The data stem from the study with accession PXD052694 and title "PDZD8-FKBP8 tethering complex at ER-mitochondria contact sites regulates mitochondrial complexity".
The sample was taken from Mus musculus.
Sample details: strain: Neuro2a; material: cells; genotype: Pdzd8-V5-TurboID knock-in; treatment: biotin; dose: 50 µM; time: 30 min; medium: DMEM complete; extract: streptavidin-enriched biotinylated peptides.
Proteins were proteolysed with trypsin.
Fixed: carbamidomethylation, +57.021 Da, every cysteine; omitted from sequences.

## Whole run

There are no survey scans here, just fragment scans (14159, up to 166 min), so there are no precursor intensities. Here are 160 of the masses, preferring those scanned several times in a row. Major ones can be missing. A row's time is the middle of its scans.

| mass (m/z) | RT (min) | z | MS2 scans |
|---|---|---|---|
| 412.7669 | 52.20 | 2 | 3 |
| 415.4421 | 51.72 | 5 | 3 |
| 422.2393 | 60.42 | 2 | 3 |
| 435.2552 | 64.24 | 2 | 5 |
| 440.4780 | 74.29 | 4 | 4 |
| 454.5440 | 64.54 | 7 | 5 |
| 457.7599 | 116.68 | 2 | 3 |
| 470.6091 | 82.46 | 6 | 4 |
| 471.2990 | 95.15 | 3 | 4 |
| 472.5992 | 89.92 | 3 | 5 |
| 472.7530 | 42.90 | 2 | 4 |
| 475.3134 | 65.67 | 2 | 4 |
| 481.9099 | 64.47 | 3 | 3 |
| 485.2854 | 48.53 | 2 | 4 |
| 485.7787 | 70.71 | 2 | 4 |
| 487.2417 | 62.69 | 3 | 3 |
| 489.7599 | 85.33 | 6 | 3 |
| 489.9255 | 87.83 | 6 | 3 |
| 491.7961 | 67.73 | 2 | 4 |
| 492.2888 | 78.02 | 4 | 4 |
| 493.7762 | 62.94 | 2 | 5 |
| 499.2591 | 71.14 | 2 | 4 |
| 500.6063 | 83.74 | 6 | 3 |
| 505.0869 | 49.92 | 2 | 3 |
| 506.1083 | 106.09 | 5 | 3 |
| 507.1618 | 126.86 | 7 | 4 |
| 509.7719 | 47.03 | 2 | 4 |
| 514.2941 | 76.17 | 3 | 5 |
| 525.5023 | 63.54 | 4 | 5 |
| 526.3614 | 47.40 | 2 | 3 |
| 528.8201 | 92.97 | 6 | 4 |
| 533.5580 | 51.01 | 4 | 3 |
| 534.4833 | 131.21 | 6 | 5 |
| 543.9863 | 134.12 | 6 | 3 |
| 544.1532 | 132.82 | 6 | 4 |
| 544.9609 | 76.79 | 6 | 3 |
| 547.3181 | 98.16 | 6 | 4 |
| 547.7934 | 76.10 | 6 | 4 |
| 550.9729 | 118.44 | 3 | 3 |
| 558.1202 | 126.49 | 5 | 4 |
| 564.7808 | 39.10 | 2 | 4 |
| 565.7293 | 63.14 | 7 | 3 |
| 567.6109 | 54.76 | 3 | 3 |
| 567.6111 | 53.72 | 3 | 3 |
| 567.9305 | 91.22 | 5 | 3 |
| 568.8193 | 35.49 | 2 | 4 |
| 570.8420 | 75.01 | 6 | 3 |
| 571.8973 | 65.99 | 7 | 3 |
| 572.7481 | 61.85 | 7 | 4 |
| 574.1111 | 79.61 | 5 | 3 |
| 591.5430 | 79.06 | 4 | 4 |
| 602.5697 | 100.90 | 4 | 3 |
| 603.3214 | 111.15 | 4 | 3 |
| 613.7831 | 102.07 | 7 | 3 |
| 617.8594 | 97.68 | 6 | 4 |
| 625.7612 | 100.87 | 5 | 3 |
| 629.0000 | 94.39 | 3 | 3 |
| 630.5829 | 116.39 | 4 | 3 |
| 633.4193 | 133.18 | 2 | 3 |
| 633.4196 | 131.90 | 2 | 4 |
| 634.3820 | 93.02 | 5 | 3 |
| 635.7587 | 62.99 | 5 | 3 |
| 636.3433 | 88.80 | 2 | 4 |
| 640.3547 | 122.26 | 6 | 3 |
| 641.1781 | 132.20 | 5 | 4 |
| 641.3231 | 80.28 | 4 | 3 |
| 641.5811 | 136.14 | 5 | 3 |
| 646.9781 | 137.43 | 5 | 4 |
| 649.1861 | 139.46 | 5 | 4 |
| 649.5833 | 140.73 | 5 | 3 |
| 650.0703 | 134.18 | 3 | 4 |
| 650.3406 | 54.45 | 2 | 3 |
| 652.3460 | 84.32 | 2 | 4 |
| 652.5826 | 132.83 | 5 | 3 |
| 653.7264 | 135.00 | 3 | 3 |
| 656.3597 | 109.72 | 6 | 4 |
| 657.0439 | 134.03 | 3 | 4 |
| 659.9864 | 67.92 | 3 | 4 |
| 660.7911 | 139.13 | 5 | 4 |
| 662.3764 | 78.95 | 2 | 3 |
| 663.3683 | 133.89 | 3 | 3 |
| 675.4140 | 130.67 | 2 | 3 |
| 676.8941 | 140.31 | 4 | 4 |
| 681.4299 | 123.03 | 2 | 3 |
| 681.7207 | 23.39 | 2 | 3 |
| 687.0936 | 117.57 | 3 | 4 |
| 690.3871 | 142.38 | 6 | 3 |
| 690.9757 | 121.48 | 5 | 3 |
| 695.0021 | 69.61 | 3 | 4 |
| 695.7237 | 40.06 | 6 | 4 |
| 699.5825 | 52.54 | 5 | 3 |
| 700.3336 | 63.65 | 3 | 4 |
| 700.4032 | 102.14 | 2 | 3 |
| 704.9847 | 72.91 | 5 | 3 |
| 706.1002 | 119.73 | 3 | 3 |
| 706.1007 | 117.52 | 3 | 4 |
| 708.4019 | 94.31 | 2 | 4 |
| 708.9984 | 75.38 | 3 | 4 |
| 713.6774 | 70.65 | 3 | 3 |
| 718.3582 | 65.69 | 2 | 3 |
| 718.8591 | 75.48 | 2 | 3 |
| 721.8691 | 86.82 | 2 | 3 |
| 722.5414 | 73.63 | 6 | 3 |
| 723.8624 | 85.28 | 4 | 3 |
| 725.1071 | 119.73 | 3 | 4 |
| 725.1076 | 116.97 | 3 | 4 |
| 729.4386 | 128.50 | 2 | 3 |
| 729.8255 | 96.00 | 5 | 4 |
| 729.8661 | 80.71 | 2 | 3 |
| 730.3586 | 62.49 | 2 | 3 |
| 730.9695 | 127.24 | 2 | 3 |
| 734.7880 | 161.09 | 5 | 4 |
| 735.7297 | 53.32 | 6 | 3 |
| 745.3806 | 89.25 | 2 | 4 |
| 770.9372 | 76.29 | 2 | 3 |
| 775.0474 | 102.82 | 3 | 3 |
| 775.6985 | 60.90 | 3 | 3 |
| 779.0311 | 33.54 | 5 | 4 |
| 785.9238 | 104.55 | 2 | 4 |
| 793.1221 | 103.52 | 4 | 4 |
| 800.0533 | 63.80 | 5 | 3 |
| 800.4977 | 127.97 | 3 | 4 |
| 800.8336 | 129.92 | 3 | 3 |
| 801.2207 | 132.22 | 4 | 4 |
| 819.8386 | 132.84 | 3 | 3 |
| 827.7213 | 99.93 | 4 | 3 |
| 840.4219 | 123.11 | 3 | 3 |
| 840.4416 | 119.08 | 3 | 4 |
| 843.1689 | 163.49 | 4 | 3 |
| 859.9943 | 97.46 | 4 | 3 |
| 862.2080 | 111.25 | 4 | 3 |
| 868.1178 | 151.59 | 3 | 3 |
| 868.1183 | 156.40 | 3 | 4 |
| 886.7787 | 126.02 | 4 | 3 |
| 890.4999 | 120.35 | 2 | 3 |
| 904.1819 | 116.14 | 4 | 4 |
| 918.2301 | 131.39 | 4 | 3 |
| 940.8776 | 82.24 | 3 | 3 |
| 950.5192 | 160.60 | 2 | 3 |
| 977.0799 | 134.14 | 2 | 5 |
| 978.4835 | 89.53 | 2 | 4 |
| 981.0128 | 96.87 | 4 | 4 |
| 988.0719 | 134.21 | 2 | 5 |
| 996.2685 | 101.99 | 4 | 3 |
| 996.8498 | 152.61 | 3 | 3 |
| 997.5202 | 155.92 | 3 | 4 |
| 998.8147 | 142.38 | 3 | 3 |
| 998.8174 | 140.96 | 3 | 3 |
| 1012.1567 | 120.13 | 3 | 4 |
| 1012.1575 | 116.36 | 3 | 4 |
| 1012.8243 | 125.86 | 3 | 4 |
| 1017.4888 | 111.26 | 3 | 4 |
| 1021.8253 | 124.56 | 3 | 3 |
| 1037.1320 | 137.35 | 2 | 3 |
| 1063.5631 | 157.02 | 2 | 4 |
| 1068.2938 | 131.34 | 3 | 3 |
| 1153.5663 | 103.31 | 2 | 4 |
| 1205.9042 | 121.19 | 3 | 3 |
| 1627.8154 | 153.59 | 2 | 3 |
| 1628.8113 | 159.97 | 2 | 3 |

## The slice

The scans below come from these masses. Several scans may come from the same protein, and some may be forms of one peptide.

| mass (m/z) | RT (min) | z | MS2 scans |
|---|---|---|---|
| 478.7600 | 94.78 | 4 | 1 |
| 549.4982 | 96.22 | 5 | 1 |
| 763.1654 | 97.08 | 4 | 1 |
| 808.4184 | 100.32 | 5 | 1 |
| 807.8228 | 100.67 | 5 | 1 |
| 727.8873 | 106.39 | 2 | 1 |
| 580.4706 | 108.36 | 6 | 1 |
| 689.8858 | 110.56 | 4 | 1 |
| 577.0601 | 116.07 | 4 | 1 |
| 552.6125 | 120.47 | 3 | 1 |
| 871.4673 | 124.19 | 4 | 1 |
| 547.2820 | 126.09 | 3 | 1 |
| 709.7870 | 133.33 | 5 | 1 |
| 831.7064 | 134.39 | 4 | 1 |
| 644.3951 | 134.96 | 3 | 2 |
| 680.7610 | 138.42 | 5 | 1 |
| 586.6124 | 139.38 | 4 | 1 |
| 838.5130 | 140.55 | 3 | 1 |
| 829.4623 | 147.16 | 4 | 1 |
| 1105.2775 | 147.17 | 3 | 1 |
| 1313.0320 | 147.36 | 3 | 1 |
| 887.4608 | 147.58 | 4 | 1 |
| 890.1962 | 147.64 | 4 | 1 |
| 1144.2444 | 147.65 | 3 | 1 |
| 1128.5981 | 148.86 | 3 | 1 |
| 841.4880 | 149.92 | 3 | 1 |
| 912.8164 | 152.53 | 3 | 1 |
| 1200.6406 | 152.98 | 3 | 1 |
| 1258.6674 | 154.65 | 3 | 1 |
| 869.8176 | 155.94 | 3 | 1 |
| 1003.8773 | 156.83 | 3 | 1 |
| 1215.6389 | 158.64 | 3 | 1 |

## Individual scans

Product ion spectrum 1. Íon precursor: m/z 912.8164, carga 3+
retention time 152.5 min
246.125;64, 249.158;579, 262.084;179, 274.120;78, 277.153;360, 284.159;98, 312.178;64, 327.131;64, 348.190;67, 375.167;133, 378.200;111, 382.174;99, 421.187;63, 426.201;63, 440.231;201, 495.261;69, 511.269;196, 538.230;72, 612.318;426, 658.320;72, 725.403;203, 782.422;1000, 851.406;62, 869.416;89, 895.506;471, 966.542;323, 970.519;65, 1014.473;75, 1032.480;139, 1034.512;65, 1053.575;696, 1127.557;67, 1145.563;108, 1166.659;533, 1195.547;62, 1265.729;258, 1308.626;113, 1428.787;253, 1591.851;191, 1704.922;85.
Fragment assignments:
  312.178 y2
  440.231 y4
  511.269 y5
  612.318 y6
  725.403 y7
  782.422 y8
  895.506 y9
  966.542 y10
  1053.575 y11
  1166.659 y12
  1265.729 y13
  1428.787 y14
  1591.851 y15
  1704.922 y16
  277.153 b2
  378.200 b3
  538.230 b4
  869.416 b7
  1032.480 b8
  1145.563 b9
  1308.626 b10
  851.406 b7-H2O
  1014.473 b8-H2O
  1127.557 b9-H2O
  249.158 a2
  246.125 internal-CL-CO
  262.084 internal-TC
  274.120 internal-CL
  327.131 internal-YY
  348.190 internal-AYL
  375.167 internal-TCL
  382.174 internal-FAY
  421.187 internal-CLF
  426.201 internal-YYV
  495.261 internal-LFAY
Match: LYTCLFAYLYYVISALGITAGAHR - confident, 99%
Protein: Stearoyl-CoA desaturase 2 (Scd2, P13011)

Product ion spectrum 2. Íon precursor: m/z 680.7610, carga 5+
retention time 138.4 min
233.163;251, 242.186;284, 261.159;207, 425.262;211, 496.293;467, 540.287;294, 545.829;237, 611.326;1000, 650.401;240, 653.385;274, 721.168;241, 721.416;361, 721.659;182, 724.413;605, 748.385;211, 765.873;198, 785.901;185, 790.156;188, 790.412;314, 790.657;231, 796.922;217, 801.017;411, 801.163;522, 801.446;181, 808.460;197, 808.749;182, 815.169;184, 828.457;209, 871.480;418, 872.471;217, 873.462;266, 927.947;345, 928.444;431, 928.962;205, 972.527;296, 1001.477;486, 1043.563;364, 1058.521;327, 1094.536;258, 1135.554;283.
Fragment assignments:
  425.262 y3
  540.287 y4
  611.326 y5
  724.413 y6
  871.480 y7
  972.527 y8
  1043.563 y9
  242.186 b2
  748.385 b18 3+
Match: KIPVVFRLQEGYDHSYYFIATFIADHIR picked at isotope +1 - fairly confident, 90%
Protein: S-formylglutathione hydrolase (Esd, Q9R0P3)

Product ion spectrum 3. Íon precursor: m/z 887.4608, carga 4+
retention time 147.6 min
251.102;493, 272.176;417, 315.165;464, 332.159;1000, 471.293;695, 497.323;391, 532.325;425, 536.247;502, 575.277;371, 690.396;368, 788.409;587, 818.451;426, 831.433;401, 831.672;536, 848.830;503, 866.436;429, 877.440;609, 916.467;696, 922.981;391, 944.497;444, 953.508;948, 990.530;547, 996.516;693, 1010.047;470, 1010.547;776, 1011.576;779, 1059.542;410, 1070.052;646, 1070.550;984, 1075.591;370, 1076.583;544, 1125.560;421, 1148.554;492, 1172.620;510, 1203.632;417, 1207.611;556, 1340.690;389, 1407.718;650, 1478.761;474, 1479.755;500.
Fragment assignments:
  471.293 y4
  877.440 y7
  990.530 y8
  1203.632 y10
  1340.690 y11
  866.436 y14 2+
  922.981 y15 2+
  996.516 y16 2+
  1070.052 y17 2+
  788.409 b6
  916.467 b7
  1407.718 b11
  1125.560 y18-NH3 2+
  1148.554 b9-H2O
  575.277 b9-NH3 2+
  1070.550 y17 2+ iso1
Match: QVHFLYQYSLQFFLDIYHNVLYENPNLK picked at isotope +1 - fairly confident, 90%
Protein: Cytoplasmic dynein 1 heavy chain 1 (Dync1h1, Q9JHU4)

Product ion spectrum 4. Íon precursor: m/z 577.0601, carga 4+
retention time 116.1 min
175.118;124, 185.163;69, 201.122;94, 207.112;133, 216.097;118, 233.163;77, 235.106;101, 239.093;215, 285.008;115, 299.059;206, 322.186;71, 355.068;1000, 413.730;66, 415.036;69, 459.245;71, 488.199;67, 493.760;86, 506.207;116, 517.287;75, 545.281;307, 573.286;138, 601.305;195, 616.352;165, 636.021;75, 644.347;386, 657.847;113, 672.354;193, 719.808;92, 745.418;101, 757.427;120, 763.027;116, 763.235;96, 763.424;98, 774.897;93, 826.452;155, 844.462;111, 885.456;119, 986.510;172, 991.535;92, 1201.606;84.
Fragment assignments:
  175.118 y1
  322.186 y2
  459.245 y3
  573.286 y4
  672.354 y5
  885.456 y7
  986.510 y8
  493.760 y8 2+
  1201.606 y10
  601.305 y10 2+
  657.847 y11 2+
  774.897 y13 2+
  545.281 b5
  644.347 b6
  757.427 b7
  844.462 b8
  991.535 b9
  826.452 b8-H2O
  413.730 b8-H2O 2+
  517.287 a5
  616.352 a6
  201.122 internal-LS
  207.112 internal-SF-CO
  216.097 internal-SQ
  235.106 internal-SF
Match: RPGSFVLSFLSQTNVVNHFR - confident, 99%
Protein: Ras GTPase-activating protein 1 (Rasa1, E9PYG6)

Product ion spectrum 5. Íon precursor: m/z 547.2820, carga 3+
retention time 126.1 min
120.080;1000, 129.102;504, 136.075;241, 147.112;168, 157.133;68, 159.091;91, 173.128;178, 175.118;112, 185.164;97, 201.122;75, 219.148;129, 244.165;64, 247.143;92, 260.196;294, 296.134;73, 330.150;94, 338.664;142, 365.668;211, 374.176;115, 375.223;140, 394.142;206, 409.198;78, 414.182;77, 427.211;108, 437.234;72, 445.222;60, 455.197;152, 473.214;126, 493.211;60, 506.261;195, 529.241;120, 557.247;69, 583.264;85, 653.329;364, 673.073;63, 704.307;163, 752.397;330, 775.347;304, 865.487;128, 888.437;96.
Fragment assignments:
  147.112 y1
  260.196 y2
  375.223 y3
  506.261 y4
  653.329 y5
  752.397 y6
  865.487 y7
  296.134 b3
  557.247 b5
  704.307 b6
  775.347 b7
  888.437 b8
  129.102 y1-H2O
  219.148 internal-VF-CO
  247.143 internal-VF
  394.142 internal-FMD
  493.211 internal-VFMD
  120.080 immonium F
Match: GTHFNFAIVFMDLK - confident, 99%
Protein: Histone deacetylase complex subunit SAP18 (Sap18, O55128)

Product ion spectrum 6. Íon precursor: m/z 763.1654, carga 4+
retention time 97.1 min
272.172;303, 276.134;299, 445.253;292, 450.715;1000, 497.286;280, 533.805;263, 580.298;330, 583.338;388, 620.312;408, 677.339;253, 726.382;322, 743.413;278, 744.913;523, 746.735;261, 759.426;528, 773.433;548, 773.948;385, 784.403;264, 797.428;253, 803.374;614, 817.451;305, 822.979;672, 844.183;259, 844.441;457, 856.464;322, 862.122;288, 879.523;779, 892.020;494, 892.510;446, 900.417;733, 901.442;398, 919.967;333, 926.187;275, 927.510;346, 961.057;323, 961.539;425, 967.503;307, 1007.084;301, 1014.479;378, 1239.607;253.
Fragment assignments:
  803.374 y6
  900.417 y7
  450.715 y7 2+
  1014.479 y8
  743.413 y18 3+
  773.433 b13 2+
  822.979 b14 2+
  879.523 b15 2+
  961.057 b16 2+
Match: IKNVVHELRITNQVIYLNPPIEECR picked at isotope +2 - leaning, 80%; IKNVVHELRITNQVIYLN(+0.98)PPIEECR picked at isotope +1 - doubtful, 5%
The extra dalton could be deamidation or an isotope peak.
Protein: Cytoplasmic dynein 1 heavy chain 1 (Dync1h1, Q9JHU4)

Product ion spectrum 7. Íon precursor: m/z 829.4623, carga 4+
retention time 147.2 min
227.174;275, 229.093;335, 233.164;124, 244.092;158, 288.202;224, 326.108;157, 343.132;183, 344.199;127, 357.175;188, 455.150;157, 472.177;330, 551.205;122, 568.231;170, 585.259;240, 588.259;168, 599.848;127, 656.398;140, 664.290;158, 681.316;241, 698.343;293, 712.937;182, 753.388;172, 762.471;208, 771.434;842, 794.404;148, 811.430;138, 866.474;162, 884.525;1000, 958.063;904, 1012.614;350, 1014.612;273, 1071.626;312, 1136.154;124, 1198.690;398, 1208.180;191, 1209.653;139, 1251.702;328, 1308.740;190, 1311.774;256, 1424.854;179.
Fragment assignments:
  288.202 y2
  771.434 y6
  884.525 y7
  1012.614 y8
  1198.690 y9
  599.848 y9 2+
  1311.774 y10
  656.398 y10 2+
  1424.854 y11
  712.937 y11 2+
  762.471 y12 2+
  958.063 y15 2+
  1014.612 y16 2+
  1071.626 y17 2+
  1136.154 y18 2+
  1208.180 y20 2+
  1251.702 y21 2+
  229.093 b2
  343.132 b3
  472.177 b4
  585.259 b5
  698.343 b6
  811.430 b7
  326.108 b3-NH3
  455.150 b4-NH3
  568.231 b5-NH3
  681.316 b6-NH3
  794.404 b7-NH3
  227.174 internal-LL
  244.092 internal-NE
  344.199 internal-LMV
  357.175 internal-NEL
Match: NNNELLLSGSENLFLMVILWKIPEKELR picked at isotope +2 - confident, 99%
Protein: Ribosomal L1 domain-containing protein 1 (Rsl1d1, Q8BVY0)

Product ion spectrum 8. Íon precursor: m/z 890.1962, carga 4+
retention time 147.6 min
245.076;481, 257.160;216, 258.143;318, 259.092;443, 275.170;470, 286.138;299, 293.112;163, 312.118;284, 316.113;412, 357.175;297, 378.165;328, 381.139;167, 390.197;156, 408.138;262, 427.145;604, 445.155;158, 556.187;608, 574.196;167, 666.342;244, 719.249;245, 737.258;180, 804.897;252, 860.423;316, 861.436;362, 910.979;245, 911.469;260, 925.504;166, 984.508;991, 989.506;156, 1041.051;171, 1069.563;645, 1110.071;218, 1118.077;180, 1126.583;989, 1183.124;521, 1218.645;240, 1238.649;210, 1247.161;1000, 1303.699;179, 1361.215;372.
Fragment assignments:
  275.170 y2
  390.197 y3
  666.342 y5
  860.423 y7
  804.897 y14 2+
  861.436 y15 2+
  910.979 y16 2+
  984.508 y17 2+
  1041.051 y18 2+
  1069.563 y19 2+
  1126.583 y20 2+
  1183.124 y21 2+
  1218.645 y22 2+
  1247.161 y23 2+
  1303.699 y24 2+
  1361.215 y25 2+
  259.092 b2
  445.155 b4
  574.196 b5
  737.258 b6
  257.160 y2-H2O
  258.143 y2-NH3
  1118.077 y20-NH3 2+
  1238.649 y23-NH3 2+
  312.118 b3-H2O
  427.145 b4-H2O
  556.187 b5-H2O
  719.249 b6-H2O
  245.076 internal-DE
  286.138 internal-DIG
  293.112 internal-EY
  316.113 internal-EAD
  357.175 internal-LDQ
  378.165 internal-YVD
  408.138 internal-DEY
Match: EEADEYVDIGALNGIFVLGRSMGFIGHYLDQK picked at isotope +1 - confident, 99%
Protein: ATP-citrate synthase (Acly, Q91V92)

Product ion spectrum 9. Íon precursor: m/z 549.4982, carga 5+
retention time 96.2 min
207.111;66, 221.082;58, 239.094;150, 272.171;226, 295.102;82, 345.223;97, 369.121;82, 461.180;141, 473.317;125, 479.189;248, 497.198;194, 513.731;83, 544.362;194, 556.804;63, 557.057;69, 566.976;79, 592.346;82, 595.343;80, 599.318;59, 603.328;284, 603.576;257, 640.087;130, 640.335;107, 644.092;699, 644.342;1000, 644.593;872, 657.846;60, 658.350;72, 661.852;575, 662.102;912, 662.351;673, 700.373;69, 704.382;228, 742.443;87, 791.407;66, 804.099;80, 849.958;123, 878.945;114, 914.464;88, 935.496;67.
Fragment assignments:
  345.223 y3
  473.317 y4
  544.362 y5
  704.382 y6
  849.958 y14 2+
  566.976 y14 3+
  804.099 y20 3+
  658.350 b5-H2O
  914.464 b8-H2O
Match: VAYWRQAGLSYIRFSQICAKAVR - fairly confident, 90%
Protein: ATP synthase F(1) complex subunit epsilon, mitochondrial (Atp5f1e, P56382)

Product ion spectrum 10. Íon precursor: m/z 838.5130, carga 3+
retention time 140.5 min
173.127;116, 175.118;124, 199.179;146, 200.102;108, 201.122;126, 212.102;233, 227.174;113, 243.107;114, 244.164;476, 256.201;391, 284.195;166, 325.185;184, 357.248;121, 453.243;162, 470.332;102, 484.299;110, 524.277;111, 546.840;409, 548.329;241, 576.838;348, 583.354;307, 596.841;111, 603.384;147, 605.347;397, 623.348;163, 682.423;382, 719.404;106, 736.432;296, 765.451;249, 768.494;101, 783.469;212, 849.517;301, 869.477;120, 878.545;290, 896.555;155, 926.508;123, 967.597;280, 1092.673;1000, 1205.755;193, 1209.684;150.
Fragment assignments:
  244.164 y2
  357.248 y3
  470.332 y4
  768.494 y7
  1092.673 y10
  546.840 y10 2+
  1205.755 y11
  603.384 y11 2+
  583.354 b6
  682.423 b7
  783.469 b8
  896.555 b9
  967.597 b10
  484.299 b10 2+
  548.329 b11 2+
  576.838 b12 2+
  1209.684 b13
  605.347 b13 2+
  765.451 b8-H2O
  878.545 b9-H2O
  596.841 b13-NH3 2+
  173.127 internal-VT-CO
  199.179 internal-LL-CO
  200.102 internal-AQ
  201.122 internal-VT
  212.102 internal-PN
  227.174 internal-LL
  243.107 internal-QGG
  284.195 internal-LLG
  325.185 internal-LPN
  453.243 internal-PNIQ
  524.277 internal-PNIQA
  623.348 internal-PNIQAV
Match: NKLLGGVTIAQGGVLPNIQAVLLPK - confident, 99%
Protein: Histone H2AX (H2ax, P27661) (or a close relative)

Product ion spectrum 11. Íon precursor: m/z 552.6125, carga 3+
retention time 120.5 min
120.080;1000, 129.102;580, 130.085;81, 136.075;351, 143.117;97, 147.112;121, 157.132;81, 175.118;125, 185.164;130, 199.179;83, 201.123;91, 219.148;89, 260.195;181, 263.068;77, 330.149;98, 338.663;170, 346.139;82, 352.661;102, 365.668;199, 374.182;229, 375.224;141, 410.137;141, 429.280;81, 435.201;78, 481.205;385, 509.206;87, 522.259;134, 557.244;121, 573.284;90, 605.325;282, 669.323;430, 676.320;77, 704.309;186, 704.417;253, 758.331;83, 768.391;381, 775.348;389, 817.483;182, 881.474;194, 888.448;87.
Compared with scan 5, the neutral mass is about 15.99 Da heavier. Recurring here: that scan's b5, b6, b7, y1, y2 and y3. Shifted by that mass: scan 5's y4 to 522.259, y5 to 669.323, y6 to 768.391, y7 to 881.474.
Fragment assignments:
  147.112 y1
  260.195 y2
  375.224 y3
  522.259 y4
  669.323 y5
  768.391 y6
  881.474 y7
  557.244 b5
  704.309 b6
  352.661 b6 2+
  775.348 b7
  129.102 y1-H2O
  130.085 y1-NH3
  605.325 y5-CH4SO
  817.483 y7-CH4SO
  676.320 a6
  263.068 internal-M(+15.99)D
  410.137 internal-FM(+15.99)D
  509.206 internal-VFM(+15.99)D
  120.080 immonium F
Match: GTHFNFAIVFM(+15.99)DLK - confident, 99%
Protein: Histone deacetylase complex subunit SAP18 (Sap18, O55128)

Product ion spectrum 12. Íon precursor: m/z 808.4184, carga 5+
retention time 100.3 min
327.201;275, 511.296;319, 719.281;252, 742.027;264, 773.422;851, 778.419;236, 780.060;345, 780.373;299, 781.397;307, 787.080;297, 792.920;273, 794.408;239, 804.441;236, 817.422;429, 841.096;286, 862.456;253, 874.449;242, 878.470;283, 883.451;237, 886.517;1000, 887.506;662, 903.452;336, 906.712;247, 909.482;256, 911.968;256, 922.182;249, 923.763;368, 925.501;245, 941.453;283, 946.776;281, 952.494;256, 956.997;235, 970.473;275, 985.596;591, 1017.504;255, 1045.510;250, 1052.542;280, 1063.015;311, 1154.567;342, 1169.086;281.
Fragment assignments:
  511.296 y4
  773.422 y6
  886.517 y7
  985.596 y8
  794.408 y15 2+
  327.201 b3
Match: LVNAIVWHHEHGSRPELSCLLASGSN(+0.98)NAVIYVHNLK picked at isotope +2 - doubtful, 35%; LVNAIVWHHEHGSRPELSCLLASGSNN(+0.98)AVIYVHNLK picked at isotope +2 - doubtful, 20%
Protein: Gem-associated protein 5 (Gemin5, Q8BX17), if the peptide is right

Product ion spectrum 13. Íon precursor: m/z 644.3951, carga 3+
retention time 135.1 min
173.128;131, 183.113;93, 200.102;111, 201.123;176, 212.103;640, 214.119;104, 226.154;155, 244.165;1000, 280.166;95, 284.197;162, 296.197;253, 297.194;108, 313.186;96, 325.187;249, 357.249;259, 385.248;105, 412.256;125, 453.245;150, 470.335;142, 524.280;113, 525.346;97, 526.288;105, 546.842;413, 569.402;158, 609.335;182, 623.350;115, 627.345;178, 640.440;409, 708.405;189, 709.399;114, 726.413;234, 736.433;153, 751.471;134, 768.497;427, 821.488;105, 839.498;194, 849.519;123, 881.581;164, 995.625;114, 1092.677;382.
Compared with scan 10, the neutral mass is about 582.35 Da lighter. The peaks in common include scan 10's y2, y3, y4, y7, y10 and y10 2+. Shifted by that mass: scan 10's b10 to 385.248 (b4 here), b13 to 627.345 (b7 here).
Fragment assignments:
  244.165 y2
  357.249 y3
  470.335 y4
  569.402 y5
  640.440 y6
  768.497 y7
  881.581 y8
  995.625 y9
  1092.677 y10
  546.842 y10 2+
  201.123 b2
  385.248 b4
  627.345 b7
  726.413 b8
  839.498 b9
  226.154 y2-H2O
  751.471 y7-NH3
  183.113 b2-H2O
  296.197 b3-H2O
  609.335 b7-H2O
  708.405 b8-H2O
  821.488 b9-H2O
  173.128 a2
  200.102 internal-AQ
  212.103 internal-PN
  214.119 internal-GGV
  284.197 internal-AVL
  313.186 internal-IAQ
  325.187 internal-LPN
  412.256 internal-IQAV
  453.245 internal-PNIQ
  524.280 internal-PNIQA
  623.350 internal-PNIQAV
Match: VTIAQGGVLPNIQAVLLPK - confident, 99%
Protein: Histone H2AX (H2ax, P27661) (or a close relative)

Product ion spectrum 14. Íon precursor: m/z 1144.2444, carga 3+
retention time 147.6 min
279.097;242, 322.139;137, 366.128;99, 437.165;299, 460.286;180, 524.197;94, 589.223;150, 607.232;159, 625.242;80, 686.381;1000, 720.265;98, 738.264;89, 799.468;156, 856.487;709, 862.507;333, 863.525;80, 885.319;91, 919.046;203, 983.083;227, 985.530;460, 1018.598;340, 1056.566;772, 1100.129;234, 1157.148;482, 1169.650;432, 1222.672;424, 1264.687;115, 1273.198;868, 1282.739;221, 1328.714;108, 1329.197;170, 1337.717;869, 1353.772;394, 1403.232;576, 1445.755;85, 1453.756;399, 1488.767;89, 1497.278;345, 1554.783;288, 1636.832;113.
Fragment assignments:
  460.286 y4
  686.381 y6
  799.468 y7
  856.487 y8
  985.530 y9
  1056.566 y10
  1169.650 y11
  1282.739 y12
  1353.772 y13
  862.507 y16 2+
  919.046 y17 2+
  983.083 y18 2+
  1018.598 y19 2+
  1100.129 y20 2+
  1157.148 y21 2+
  1222.672 y22 2+
  1273.198 y23 2+
  1337.717 y24 2+
  1403.232 y25 2+
  1453.756 y26 2+
  1497.278 y27 2+
  1554.783 y28 2+
  322.139 b3
  437.165 b4
  524.197 b5
  625.242 b6
  885.319 b8
  1264.687 y23-NH3 2+
  1328.714 y24-H2O 2+
  1329.197 y24-NH3 2+
  1488.767 y27-NH3 2+
  607.232 b6-H2O
  279.097 internal-YD
  366.128 internal-YDS
Match: SAYDSTMETMNYAQIRTIAIIAEGIPEALTR picked at isotope +1 - confident, 99%
Protein: ATP-citrate synthase (Acly, Q91V92)

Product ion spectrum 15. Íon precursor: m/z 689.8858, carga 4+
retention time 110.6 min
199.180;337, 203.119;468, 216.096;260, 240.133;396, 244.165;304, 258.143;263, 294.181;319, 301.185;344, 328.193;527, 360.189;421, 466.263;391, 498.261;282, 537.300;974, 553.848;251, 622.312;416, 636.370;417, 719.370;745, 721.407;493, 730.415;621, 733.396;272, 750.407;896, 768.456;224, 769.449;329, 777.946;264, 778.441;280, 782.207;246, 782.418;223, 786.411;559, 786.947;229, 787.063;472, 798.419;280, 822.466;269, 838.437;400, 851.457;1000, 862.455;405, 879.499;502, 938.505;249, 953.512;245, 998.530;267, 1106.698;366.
Fragment assignments:
  294.181 y2
  466.263 y4
  537.300 y5
  636.370 y6
  750.407 y7
  851.457 y8
  998.530 y9
  862.455 y17 2+
  258.143 b2
  730.415 b14 2+
  786.947 b15 2+
  822.466 b16 2+
  879.499 b17 2+
  733.396 y7-NH3
  240.133 b2-H2O
  721.407 b14-H2O 2+
  777.946 b15-H2O 2+
  778.441 b15-NH3 2+
  216.096 internal-TN
Match: EKHPEGKILIIGGSIANFTNVAATFK picked at isotope +1 - fairly confident, 90%
Protein: ATP-citrate synthase (Acly, Q91V92)

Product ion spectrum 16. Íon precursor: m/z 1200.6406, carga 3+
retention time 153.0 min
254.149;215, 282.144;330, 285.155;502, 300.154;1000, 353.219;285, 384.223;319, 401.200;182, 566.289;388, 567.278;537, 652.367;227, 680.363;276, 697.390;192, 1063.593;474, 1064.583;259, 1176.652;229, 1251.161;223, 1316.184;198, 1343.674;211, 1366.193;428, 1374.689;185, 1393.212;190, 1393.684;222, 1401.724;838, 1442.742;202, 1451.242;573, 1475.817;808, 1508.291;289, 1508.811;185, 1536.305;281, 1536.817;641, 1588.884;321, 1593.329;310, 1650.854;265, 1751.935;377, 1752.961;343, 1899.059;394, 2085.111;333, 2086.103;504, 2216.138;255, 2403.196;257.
Fragment assignments:
  1063.593 y10
  1176.652 y11
  1475.817 y14
  1588.884 y15
  1751.935 y16
  1899.059 y17
  2085.111 y18
  2216.138 y19
  1251.161 y21 2+
  1366.193 y23 2+
  1401.724 y24 2+
  1451.242 y25 2+
  1536.305 y27 2+
  1593.329 y28 2+
  300.154 b3
  697.390 b7
  1393.212 y24-NH3 2+
  1442.742 y25-NH3 2+
  282.144 b3-H2O
  566.289 b6-H2O
  567.278 b6-NH3
  680.363 b7-NH3
  285.155 internal-LNG
  384.223 internal-VLNG
  401.200 internal-VATE
  1536.817 y27 2+ iso1
  2086.103 y18 iso1
Match: EAVLNGLVATEVWMWFYIGEIIGKRGIVGYDV picked at isotope +2 - fairly confident, 90%
Protein: ATP synthase F(0) complex subunit g, mitochondrial (Atp5mg, Q9CPQ8)

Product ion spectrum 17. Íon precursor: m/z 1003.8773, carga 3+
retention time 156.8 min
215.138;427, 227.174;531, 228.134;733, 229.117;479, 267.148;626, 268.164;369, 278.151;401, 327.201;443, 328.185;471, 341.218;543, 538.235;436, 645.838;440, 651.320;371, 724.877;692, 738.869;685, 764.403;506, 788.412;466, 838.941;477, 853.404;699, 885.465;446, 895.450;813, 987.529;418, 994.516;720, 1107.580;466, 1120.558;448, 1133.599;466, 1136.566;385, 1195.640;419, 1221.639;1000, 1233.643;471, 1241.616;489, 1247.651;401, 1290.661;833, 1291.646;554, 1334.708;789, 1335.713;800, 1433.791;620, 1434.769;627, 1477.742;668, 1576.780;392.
Fragment assignments:
  278.151 y2
  538.235 y4
  651.320 y5
  764.403 y6
  895.450 y7
  994.516 y8
  1107.580 y9
  1221.639 y10
  1334.708 y11
  1433.791 y12
  853.404 b6
  1120.558 b9
  1233.643 b10
  1290.661 b11
  645.838 b11 2+
  738.869 b12 2+
  788.412 b13 2+
  885.465 b15-H2O 2+
  267.148 a2
  227.174 internal-LI
  228.134 internal-IN
  268.164 internal-PGL
  327.201 internal-VIN
  341.218 internal-INL
  1335.713 y11 iso1
Match: FFCELRPGLIGWVVINLVMLLMEMK picked at isotope +1 - confident, 99%
Protein: Delta(14)-sterol reductase LBR (Lbr, Q3U9G9)

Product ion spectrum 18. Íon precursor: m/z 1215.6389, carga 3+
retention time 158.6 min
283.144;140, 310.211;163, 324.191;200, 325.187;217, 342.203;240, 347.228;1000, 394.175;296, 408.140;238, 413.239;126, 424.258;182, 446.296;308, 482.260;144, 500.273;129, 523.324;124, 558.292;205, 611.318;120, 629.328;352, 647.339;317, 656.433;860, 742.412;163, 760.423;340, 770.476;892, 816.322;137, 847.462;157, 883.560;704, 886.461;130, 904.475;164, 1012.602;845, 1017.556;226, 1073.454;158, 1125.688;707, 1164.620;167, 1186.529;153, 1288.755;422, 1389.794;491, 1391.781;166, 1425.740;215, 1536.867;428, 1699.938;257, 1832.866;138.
Fragment assignments:
  347.228 y3
  446.296 y4
  656.433 y6
  770.476 y7
  883.560 y8
  1012.602 y9
  1125.688 y10
  1288.755 y11
  1389.794 y12
  1536.867 y13
  1699.938 y14
  342.203 b3
  413.239 b4
  500.273 b5
  647.339 b6
  760.423 b7
  847.462 b8
  904.475 b9
  1017.556 b10
  1164.620 b11
  1425.740 b13
  1832.866 b16
  324.191 b3-H2O
  482.260 b5-H2O
  629.328 b6-H2O
  742.412 b7-H2O
  886.461 b9-H2O
  310.211 internal-PLV
  325.187 internal-INP
  408.140 internal-YED
  424.258 internal-NPLV
Match: EVLASFISGLFNFYEDLYFTYLEINPLVVTK - confident, 99%
Protein: ATP-citrate synthase (Acly, Q91V92)

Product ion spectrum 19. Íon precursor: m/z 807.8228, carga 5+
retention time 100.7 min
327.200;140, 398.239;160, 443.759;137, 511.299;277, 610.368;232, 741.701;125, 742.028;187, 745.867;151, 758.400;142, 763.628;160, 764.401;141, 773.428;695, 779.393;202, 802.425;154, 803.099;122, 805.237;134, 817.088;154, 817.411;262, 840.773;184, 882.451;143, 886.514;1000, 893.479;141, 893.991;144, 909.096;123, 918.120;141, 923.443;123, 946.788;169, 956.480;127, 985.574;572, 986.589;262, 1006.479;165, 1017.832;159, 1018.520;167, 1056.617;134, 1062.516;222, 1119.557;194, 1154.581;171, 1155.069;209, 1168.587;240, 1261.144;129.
Fragment assignments:
  511.299 y4
  610.368 y5
  773.428 y6
  886.514 y7
  443.759 y7 2+
  985.574 y8
  1056.617 y9
  758.400 y14 2+
  327.200 b3
  398.239 b4
  741.701 b19 3+
  1168.587 b20 2+
  779.393 b20 3+
  817.088 b21 3+
  840.773 b22 3+
Match: LVNAIVWHHEHGSRPELSCLLASGSNNAVIYVHNLK - fairly confident, 90%
Protein: Gem-associated protein 5 (Gemin5, Q8BX17)

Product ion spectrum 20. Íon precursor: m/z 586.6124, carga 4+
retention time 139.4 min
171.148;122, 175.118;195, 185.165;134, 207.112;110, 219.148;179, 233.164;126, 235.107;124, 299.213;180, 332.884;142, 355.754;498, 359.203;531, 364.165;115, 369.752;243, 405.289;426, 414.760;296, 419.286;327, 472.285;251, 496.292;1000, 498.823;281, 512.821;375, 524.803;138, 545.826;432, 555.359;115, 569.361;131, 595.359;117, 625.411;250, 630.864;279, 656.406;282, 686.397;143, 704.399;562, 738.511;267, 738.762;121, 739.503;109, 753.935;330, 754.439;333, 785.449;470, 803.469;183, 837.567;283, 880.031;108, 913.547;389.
Fragment assignments:
  175.118 y1
  359.203 y3
  472.285 y4
  656.406 y6
  785.449 y7
  913.547 y8
  630.864 y11 2+
  704.399 y12 2+
  753.935 y13 2+
  803.469 y14 2+
  625.411 b6
  369.752 b7 2+
  837.567 b8
  419.286 b8 2+
  880.031 b16 2+
  207.112 internal-FS-CO
  235.107 internal-FS
  754.439 y13 2+ iso1
Match: GKRLGILVVFSFIKEAILPSR - confident, 99%
Protein: Protein TEX261 (Tex261, Q62302)

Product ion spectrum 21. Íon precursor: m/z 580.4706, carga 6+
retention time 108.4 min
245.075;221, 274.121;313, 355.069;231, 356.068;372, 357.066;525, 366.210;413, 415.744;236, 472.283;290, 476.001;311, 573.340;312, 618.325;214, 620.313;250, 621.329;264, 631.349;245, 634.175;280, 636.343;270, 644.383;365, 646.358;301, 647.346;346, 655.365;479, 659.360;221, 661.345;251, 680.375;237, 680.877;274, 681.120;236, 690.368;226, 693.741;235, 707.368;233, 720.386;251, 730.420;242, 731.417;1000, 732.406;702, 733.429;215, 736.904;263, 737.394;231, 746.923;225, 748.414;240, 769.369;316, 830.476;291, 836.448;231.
Fragment assignments:
  573.340 y5
  644.383 y6
  731.417 y7
  366.210 y7 2+
  830.476 y8
  415.744 y8 2+
  472.283 y9 2+
  274.121 b2
Match: LCDEQLSSQSHYDFGLRALKSVLVSAGNVKR - tentative, 60%
Protein: Cytoplasmic dynein 1 heavy chain 1 (Dync1h1, Q9JHU4), if the peptide is right

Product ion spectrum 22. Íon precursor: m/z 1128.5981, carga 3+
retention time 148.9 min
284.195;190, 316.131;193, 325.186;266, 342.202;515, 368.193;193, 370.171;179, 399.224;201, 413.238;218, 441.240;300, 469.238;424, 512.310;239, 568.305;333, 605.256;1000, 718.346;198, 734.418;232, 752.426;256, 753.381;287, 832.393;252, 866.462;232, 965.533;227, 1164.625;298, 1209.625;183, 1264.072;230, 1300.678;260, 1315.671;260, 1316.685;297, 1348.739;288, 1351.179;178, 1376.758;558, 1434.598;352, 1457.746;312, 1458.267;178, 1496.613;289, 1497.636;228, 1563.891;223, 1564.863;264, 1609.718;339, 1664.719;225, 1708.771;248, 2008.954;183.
Fragment assignments:
  605.256 y5
  718.346 y6
  832.393 y7
  1496.613 y12
  1609.718 y13
  1708.771 y14
  1315.671 y22 2+
  1351.179 y23 2+
  370.171 b4
  469.238 b5
  568.305 b6
  752.426 b8
  734.418 b8-H2O
  441.240 a5
  284.195 internal-VLA
  325.186 internal-PVQ
  368.193 internal-PNGV
Match: TPNGVVLAPVQLGKWLVLFCDEINLPDMDK picked at isotope +2 - fairly confident, 90%
Protein: Cytoplasmic dynein 1 heavy chain 1 (Dync1h1, Q9JHU4)

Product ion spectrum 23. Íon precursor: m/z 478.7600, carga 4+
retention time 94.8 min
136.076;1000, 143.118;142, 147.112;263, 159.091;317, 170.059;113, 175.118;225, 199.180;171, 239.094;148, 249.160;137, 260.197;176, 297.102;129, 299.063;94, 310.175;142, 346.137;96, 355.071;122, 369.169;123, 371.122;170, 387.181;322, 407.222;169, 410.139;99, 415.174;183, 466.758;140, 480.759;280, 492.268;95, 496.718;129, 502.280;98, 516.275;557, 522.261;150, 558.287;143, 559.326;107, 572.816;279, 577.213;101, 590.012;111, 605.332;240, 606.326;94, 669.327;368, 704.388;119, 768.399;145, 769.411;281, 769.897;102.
Against scan 11, the neutral mass is about 256.20 Da heavier. Shared peaks include that scan's y1, y2, y4, y5 and y6. Shifted by that mass, divided by the ion's charge: scan 11's b6 2+ to 480.759 (b8 2+ here).
Fragment assignments:
  147.112 y1
  260.197 y2
  522.261 y4
  669.327 y5
  768.399 y6
  407.222 b7 2+
  480.759 b8 2+
  516.275 b9 2+
  572.816 b10 2+
  769.411 b13 2+
  605.332 y5-CH4SO
  410.139 internal-FM(+15.99)D
Match: KKGTHFNFAIVFM(+15.99)DLK - confident, 99%
Protein: Histone deacetylase complex subunit SAP18 (Sap18, O55128)

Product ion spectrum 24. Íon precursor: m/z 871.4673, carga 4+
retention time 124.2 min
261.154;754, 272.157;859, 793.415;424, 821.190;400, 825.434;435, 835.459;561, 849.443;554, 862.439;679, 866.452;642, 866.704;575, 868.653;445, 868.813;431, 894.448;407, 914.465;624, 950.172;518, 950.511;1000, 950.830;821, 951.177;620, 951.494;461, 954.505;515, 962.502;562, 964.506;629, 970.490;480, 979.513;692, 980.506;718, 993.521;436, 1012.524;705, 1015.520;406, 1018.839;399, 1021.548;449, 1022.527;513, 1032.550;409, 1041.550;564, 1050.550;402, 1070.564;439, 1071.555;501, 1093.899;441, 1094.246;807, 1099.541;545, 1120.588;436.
Fragment assignments: no ion series assigned
Match: not identified

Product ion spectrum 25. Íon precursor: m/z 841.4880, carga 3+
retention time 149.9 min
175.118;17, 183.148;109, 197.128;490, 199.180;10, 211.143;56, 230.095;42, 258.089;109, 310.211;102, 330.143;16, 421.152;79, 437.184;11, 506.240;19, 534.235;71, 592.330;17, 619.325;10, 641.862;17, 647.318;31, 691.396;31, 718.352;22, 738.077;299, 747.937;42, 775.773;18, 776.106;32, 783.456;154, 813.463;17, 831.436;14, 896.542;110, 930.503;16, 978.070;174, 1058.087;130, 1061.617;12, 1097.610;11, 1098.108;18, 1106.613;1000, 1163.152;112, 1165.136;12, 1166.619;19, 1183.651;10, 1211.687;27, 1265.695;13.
Fragment assignments:
  175.118 y1
  813.463 y7
  1183.651 y11
  592.330 y11 2+
  641.862 y12 2+
  691.396 y13 2+
  747.937 y14 2+
  783.456 y15 2+
  896.542 y17 2+
  978.070 y18 2+
  1058.087 y19 2+
  1106.613 y20 2+
  738.077 y20 3+
  1163.152 y21 2+
  775.773 y21 3+
  1211.687 y22 2+
  197.128 b2
  310.211 b3
  1166.619 y11-NH3
  1265.695 y12-NH3
  1097.610 y20-H2O 2+
  1098.108 y20-NH3 2+
  183.148 internal-PI-CO
  211.143 internal-PI
  230.095 internal-PC-CO
  258.089 internal-PC
  421.152 internal-PCY
  437.184 internal-CYL
  534.235 internal-IPCY
  647.318 internal-PCYLI
  718.352 internal-PCYLIA
  776.106 y21 3+ iso1
Match: VPIPCYLIALVVGALESRQIGPR picked at isotope +1 - confident, 99%
Protein: Leukotriene A-4 hydrolase (Lta4h, P24527)

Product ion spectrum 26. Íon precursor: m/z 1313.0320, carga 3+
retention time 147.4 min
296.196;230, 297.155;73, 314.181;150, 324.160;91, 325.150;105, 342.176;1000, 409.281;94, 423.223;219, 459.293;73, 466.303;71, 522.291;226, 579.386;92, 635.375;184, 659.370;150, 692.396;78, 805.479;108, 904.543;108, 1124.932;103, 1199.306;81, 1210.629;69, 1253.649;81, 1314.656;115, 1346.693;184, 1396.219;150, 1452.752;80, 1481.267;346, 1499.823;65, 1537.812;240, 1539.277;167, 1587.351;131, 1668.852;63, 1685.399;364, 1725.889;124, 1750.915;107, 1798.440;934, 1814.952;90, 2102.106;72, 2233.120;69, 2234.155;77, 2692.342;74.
Fragment assignments:
  459.293 y4
  659.370 y6
  1499.823 y13
  1814.952 y15
  2102.106 y18
  2233.120 y19
  1253.649 y22 2+
  2692.342 y23
  1346.693 y23 2+
  1396.219 y24 2+
  1452.752 y25 2+
  1481.267 y26 2+
  1537.812 y27 2+
  1587.351 y28 2+
  1685.399 y30 2+
  1798.440 y32 2+
  1199.306 y32 3+
  342.176 b3
  325.150 b3-NH3
  2234.155 b21-H2O
  314.181 a3
  296.196 internal-PVV
  409.281 internal-PVVI
  423.223 internal-PEPV
  466.303 internal-PVVIG
  522.291 internal-PEPVV
  579.386 internal-PVVIGI
  635.375 internal-PEPVVI
Match: NNIPEPVVIGIVWSSVMSTVEWNKKEELVAEQAIK - fairly confident, 90%
Protein: eIF5-mimic protein 2 (Bzw1, Q9CQC6)

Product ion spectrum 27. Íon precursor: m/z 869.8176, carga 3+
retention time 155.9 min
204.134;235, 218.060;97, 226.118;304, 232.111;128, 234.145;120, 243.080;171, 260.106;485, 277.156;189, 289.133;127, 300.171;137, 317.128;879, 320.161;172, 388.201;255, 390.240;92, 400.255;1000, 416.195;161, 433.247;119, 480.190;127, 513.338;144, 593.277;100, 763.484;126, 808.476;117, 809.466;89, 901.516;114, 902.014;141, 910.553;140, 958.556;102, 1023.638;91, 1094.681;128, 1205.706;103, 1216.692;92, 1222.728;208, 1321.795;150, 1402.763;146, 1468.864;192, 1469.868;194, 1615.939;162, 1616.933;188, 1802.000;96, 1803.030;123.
Fragment assignments:
  204.134 y2
  400.255 y4
  513.338 y5
  763.484 y7
  910.553 y8
  1023.638 y9
  1094.681 y10
  1222.728 y11
  1321.795 y12
  1468.864 y13
  1615.939 y14
  808.476 y14 2+
  1802.000 y15
  901.516 y15 2+
  260.106 b2
  317.128 b3
  416.195 b4
  1205.706 y11-NH3
  232.111 a2
  289.133 a3
  388.201 a4
  218.060 internal-CG
  277.156 internal-YL
  300.171 internal-LW
  320.161 internal-GVY
  390.240 internal-YLL
  433.247 internal-GVYL
  480.190 internal-CGVY
  902.014 y15 2+ iso1
  1469.868 y13 iso1
  1616.933 y14 iso1
Match: VCGVYLLWFFVQALFHLLPVGK picked at isotope +1 - confident, 99%
Protein: Delta(14)-sterol reductase LBR (Lbr, Q3U9G9)

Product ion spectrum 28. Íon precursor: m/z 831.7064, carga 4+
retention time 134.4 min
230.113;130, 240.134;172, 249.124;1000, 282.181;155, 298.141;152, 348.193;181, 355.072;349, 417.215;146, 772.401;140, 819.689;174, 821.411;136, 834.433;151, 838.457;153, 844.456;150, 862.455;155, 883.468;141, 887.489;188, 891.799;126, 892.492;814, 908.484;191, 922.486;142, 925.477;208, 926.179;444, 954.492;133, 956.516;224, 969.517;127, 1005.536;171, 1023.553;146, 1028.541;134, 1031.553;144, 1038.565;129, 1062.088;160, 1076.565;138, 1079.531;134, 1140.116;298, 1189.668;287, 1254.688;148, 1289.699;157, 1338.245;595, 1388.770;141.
Fragment assignments:
  887.489 y9
  1005.536 y19 2+
  1062.088 y20 2+
  1140.116 y22 2+
  1189.668 y23 2+
  1289.699 y25 2+
  1338.245 y26 2+
  892.492 y26 3+
  1388.770 y27 2+
  926.179 y27 3+
  249.124 b2
  348.193 b3
  969.517 y10-NH3
  417.215 b4-H2O
  298.141 internal-PAE
Match: TFVSITPAEVGVLVGKDRSSFFVNGLTLGGQK - fairly confident, 90%
Protein: Profilin-1 (Pfn1, P62962)

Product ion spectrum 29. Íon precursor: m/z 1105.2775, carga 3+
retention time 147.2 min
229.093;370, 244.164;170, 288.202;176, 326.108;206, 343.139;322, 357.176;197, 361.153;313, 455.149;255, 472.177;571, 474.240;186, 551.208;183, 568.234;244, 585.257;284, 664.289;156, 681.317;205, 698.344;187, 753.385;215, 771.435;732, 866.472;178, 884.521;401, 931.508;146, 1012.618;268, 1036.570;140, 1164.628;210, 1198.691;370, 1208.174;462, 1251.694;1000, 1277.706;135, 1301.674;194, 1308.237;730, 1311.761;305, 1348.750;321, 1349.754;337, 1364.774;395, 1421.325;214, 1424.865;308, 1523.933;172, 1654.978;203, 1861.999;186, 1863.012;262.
Fragment assignments:
  288.202 y2
  771.435 y6
  884.521 y7
  1012.618 y8
  1198.691 y9
  1311.761 y10
  1424.865 y11
  1523.933 y12
  1654.978 y13
  1208.174 y20 2+
  1251.694 y21 2+
  1308.237 y22 2+
  1364.774 y23 2+
  1421.325 y24 2+
  229.093 b2
  343.139 b3
  472.177 b4
  585.257 b5
  698.344 b6
  326.108 b3-NH3
  455.149 b4-NH3
  568.234 b5-NH3
  681.317 b6-NH3
  357.176 internal-NEL
Match: NNNELLLSGSENLFLMVILWKIPEKELR picked at isotope +1 - confident, 99%
Protein: Ribosomal L1 domain-containing protein 1 (Rsl1d1, Q8BVY0)

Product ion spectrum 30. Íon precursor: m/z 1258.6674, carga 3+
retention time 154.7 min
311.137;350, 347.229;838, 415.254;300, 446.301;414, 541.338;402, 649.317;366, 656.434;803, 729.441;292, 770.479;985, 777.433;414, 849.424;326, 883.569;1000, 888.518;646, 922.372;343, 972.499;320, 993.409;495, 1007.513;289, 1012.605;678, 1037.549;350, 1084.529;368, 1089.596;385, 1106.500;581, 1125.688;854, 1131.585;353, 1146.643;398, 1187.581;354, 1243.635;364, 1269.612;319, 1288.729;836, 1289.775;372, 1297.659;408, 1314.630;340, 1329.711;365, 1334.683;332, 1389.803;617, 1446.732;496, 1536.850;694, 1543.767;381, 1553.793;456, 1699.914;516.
Fragment assignments:
  347.229 y3
  446.301 y4
  656.434 y6
  770.479 y7
  883.569 y8
  1012.605 y9
  1125.688 y10
  1288.729 y11
  1389.803 y12
  1536.850 y13
  1699.914 y14
  541.338 b5
  888.518 b8
  777.433 b14 2+
  1037.549 b18 2+
Match: KEVLASFISGLFNFYEDLYFTYLEINPLVVTK picked at isotope +1 - fairly confident, 90%
Protein: ATP-citrate synthase (Acly, Q91V92)

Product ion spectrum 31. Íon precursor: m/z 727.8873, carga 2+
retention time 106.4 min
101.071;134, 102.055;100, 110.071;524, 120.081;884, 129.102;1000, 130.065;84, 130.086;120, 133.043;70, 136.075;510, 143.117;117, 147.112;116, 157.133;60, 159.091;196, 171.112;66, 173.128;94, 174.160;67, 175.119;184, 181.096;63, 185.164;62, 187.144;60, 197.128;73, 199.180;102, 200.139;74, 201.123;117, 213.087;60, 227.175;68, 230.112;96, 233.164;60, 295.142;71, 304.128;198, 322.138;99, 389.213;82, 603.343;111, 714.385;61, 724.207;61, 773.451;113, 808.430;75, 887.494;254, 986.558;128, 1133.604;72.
Fragment assignments:
  147.112 y1
  389.213 y4
  603.343 y6
  773.451 y8
  887.494 y9
  986.558 y10
  322.138 b3
  129.102 y1-H2O
  130.086 y1-NH3
  304.128 b3-H2O
  101.071 immonium Q
  120.081 immonium F
Match: SSFFVNGLTLGGQK - confident, 99%
Protein: Profilin-1 (Pfn1, P62962)

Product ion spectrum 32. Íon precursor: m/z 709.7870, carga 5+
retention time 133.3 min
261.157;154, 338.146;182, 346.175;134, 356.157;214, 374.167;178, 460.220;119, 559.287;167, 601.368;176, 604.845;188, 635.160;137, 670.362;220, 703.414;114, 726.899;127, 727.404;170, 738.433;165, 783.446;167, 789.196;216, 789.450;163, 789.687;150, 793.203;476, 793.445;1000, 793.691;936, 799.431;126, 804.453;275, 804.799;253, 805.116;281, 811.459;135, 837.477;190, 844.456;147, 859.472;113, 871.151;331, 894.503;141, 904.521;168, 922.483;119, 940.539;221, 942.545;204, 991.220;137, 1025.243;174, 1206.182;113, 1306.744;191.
Fragment assignments:
  261.157 y2
  601.368 y6
  738.433 y7
  837.477 y8
  894.503 y9
  604.845 y12 2+
  670.362 y13 2+
  726.899 y14 2+
  783.446 y15 2+
  1206.182 y23 2+
  804.453 y23 3+
  871.151 y25 3+
  991.220 y28 3+
  374.167 b5
  356.157 b5-H2O
  346.175 a5
  460.220 internal-PTFN
  559.287 internal-PTFNV
  727.404 y14 2+ iso1
Match: STGGAPTFNVTVTMTAKTLVLLMGKEGVHGGLINK picked at isotope +2 - tentative, 55%; STGGAPTFN(+0.98)VTVTMTAKTLVLLMGKEGVHGGLINK picked at isotope +1 - doubtful, 35%
The extra dalton could be deamidation or an isotope peak.
Protein: Profilin-1 (Pfn1, P62962)

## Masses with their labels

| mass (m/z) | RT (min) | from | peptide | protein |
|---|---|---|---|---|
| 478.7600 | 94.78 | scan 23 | KKGTHFNFAIVFM(+15.99)DLK | Sap18 |
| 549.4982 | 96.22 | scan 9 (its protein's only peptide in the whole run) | VAYWRQAGLSYIRFSQICAKAVR | Atp5f1e (rests on one peptide) |
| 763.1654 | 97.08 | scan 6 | IKNVVHELRITNQVIYLNPPIEECR picked at isotope +2 (uncertain) | Dync1h1 |
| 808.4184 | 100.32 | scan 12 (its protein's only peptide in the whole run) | LVNAIVWHHEHGSRPELSCLLASGSN(+0.98)NAVIYVHNLK picked at isotope +2 (only a guess) | Gemin5, if the peptide is right (rests on one peptide) |
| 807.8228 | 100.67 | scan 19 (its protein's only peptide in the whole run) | LVNAIVWHHEHGSRPELSCLLASGSNNAVIYVHNLK | Gemin5 (rests on one peptide) |
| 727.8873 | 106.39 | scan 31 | SSFFVNGLTLGGQK | Pfn1 |
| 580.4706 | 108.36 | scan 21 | LCDEQLSSQSHYDFGLRALKSVLVSAGNVKR (uncertain) | Dync1h1, if the peptide is right |
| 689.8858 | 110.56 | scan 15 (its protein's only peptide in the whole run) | EKHPEGKILIIGGSIANFTNVAATFK picked at isotope +1 | Acly (rests on one peptide) |
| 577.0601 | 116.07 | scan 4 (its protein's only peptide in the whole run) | RPGSFVLSFLSQTNVVNHFR | Rasa1 (rests on one peptide) |
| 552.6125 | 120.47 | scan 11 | GTHFNFAIVFM(+15.99)DLK | Sap18 |
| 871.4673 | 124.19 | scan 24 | no label | - |
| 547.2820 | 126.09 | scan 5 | GTHFNFAIVFMDLK | Sap18 |
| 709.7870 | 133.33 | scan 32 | STGGAPTFNVTVTMTAKTLVLLMGKEGVHGGLINK picked at isotope +2 (uncertain) | Pfn1 |
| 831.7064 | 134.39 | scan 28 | TFVSITPAEVGVLVGKDRSSFFVNGLTLGGQK | Pfn1 |
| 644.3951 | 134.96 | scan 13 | VTIAQGGVLPNIQAVLLPK | H2ax (or a close relative) |
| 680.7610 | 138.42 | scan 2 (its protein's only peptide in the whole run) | KIPVVFRLQEGYDHSYYFIATFIADHIR picked at isotope +1 | Esd (rests on one peptide) |
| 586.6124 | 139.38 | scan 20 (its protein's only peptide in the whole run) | GKRLGILVVFSFIKEAILPSR | Tex261 (rests on one peptide) |
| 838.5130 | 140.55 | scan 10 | NKLLGGVTIAQGGVLPNIQAVLLPK | H2ax (or a close relative) |
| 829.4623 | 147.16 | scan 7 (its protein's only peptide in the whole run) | NNNELLLSGSENLFLMVILWKIPEKELR picked at isotope +2 | Rsl1d1 (rests on one peptide) |
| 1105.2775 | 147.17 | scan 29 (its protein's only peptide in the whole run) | NNNELLLSGSENLFLMVILWKIPEKELR picked at isotope +1 | Rsl1d1 (rests on one peptide) |
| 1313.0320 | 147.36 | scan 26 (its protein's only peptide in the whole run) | NNIPEPVVIGIVWSSVMSTVEWNKKEELVAEQAIK | Bzw1 (rests on one peptide) |
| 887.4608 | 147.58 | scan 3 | QVHFLYQYSLQFFLDIYHNVLYENPNLK picked at isotope +1 | Dync1h1 |
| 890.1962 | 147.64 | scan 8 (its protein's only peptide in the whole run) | EEADEYVDIGALNGIFVLGRSMGFIGHYLDQK picked at isotope +1 | Acly (rests on one peptide) |
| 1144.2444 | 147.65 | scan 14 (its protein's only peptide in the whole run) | SAYDSTMETMNYAQIRTIAIIAEGIPEALTR picked at isotope +1 | Acly (rests on one peptide) |
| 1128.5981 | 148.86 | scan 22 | TPNGVVLAPVQLGKWLVLFCDEINLPDMDK picked at isotope +2 | Dync1h1 |
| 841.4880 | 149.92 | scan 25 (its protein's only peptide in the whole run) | VPIPCYLIALVVGALESRQIGPR picked at isotope +1 | Lta4h (rests on one peptide) |
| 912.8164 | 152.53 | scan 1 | LYTCLFAYLYYVISALGITAGAHR | Scd2 |
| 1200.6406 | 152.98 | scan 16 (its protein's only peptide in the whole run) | EAVLNGLVATEVWMWFYIGEIIGKRGIVGYDV picked at isotope +2 | Atp5mg (rests on one peptide) |
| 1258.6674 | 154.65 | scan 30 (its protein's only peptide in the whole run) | KEVLASFISGLFNFYEDLYFTYLEINPLVVTK picked at isotope +1 | Acly (rests on one peptide) |
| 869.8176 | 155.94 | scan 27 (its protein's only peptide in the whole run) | VCGVYLLWFFVQALFHLLPVGK picked at isotope +1 | Lbr (rests on one peptide) |
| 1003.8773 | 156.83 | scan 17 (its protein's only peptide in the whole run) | FFCELRPGLIGWVVINLVMLLMEMK picked at isotope +1 | Lbr (rests on one peptide) |
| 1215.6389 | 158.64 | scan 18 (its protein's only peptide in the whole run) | EVLASFISGLFNFYEDLYFTYLEINPLVVTK | Acly (rests on one peptide) |

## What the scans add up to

- Scans 3, 6 and 22: 3 peptides of Cytoplasmic dynein 1 heavy chain 1 (Dync1h1, Q9JHU4). These scans cover residues 953-977, 2642-2671 and 3818-3845 of its 4644 residues. Scan 21 may belong here too.
- Scans 5, 11 and 23: 2 peptides of Histone deacetylase complex subunit SAP18 (Sap18, O55128). These scans cover residues 82-97 of its 153 residues.
- Scans 8, 14, 15, 18 and 30: 5 peptides of ATP-citrate synthase (Acly, Q91V92). These scans cover residues 178-209, 330-355, 567-597 and 1036-1067 of its 1091 residues.
- Scans 10 and 13: 2 peptides of Histone H2AX (H2ax, P27661). These scans cover residues 95-119 of its 143 residues. Each could also come from a close relative.
- Scans 17 and 27: 2 peptides of Delta(14)-sterol reductase LBR (Lbr, Q3U9G9). These scans cover residues 269-290 and 396-420 of its 626 residues.
- Scans 28, 31 and 32: 3 peptides of Profilin-1 (Pfn1, P62962). These scans cover residues 39-70 and 92-126 of its 140 residues.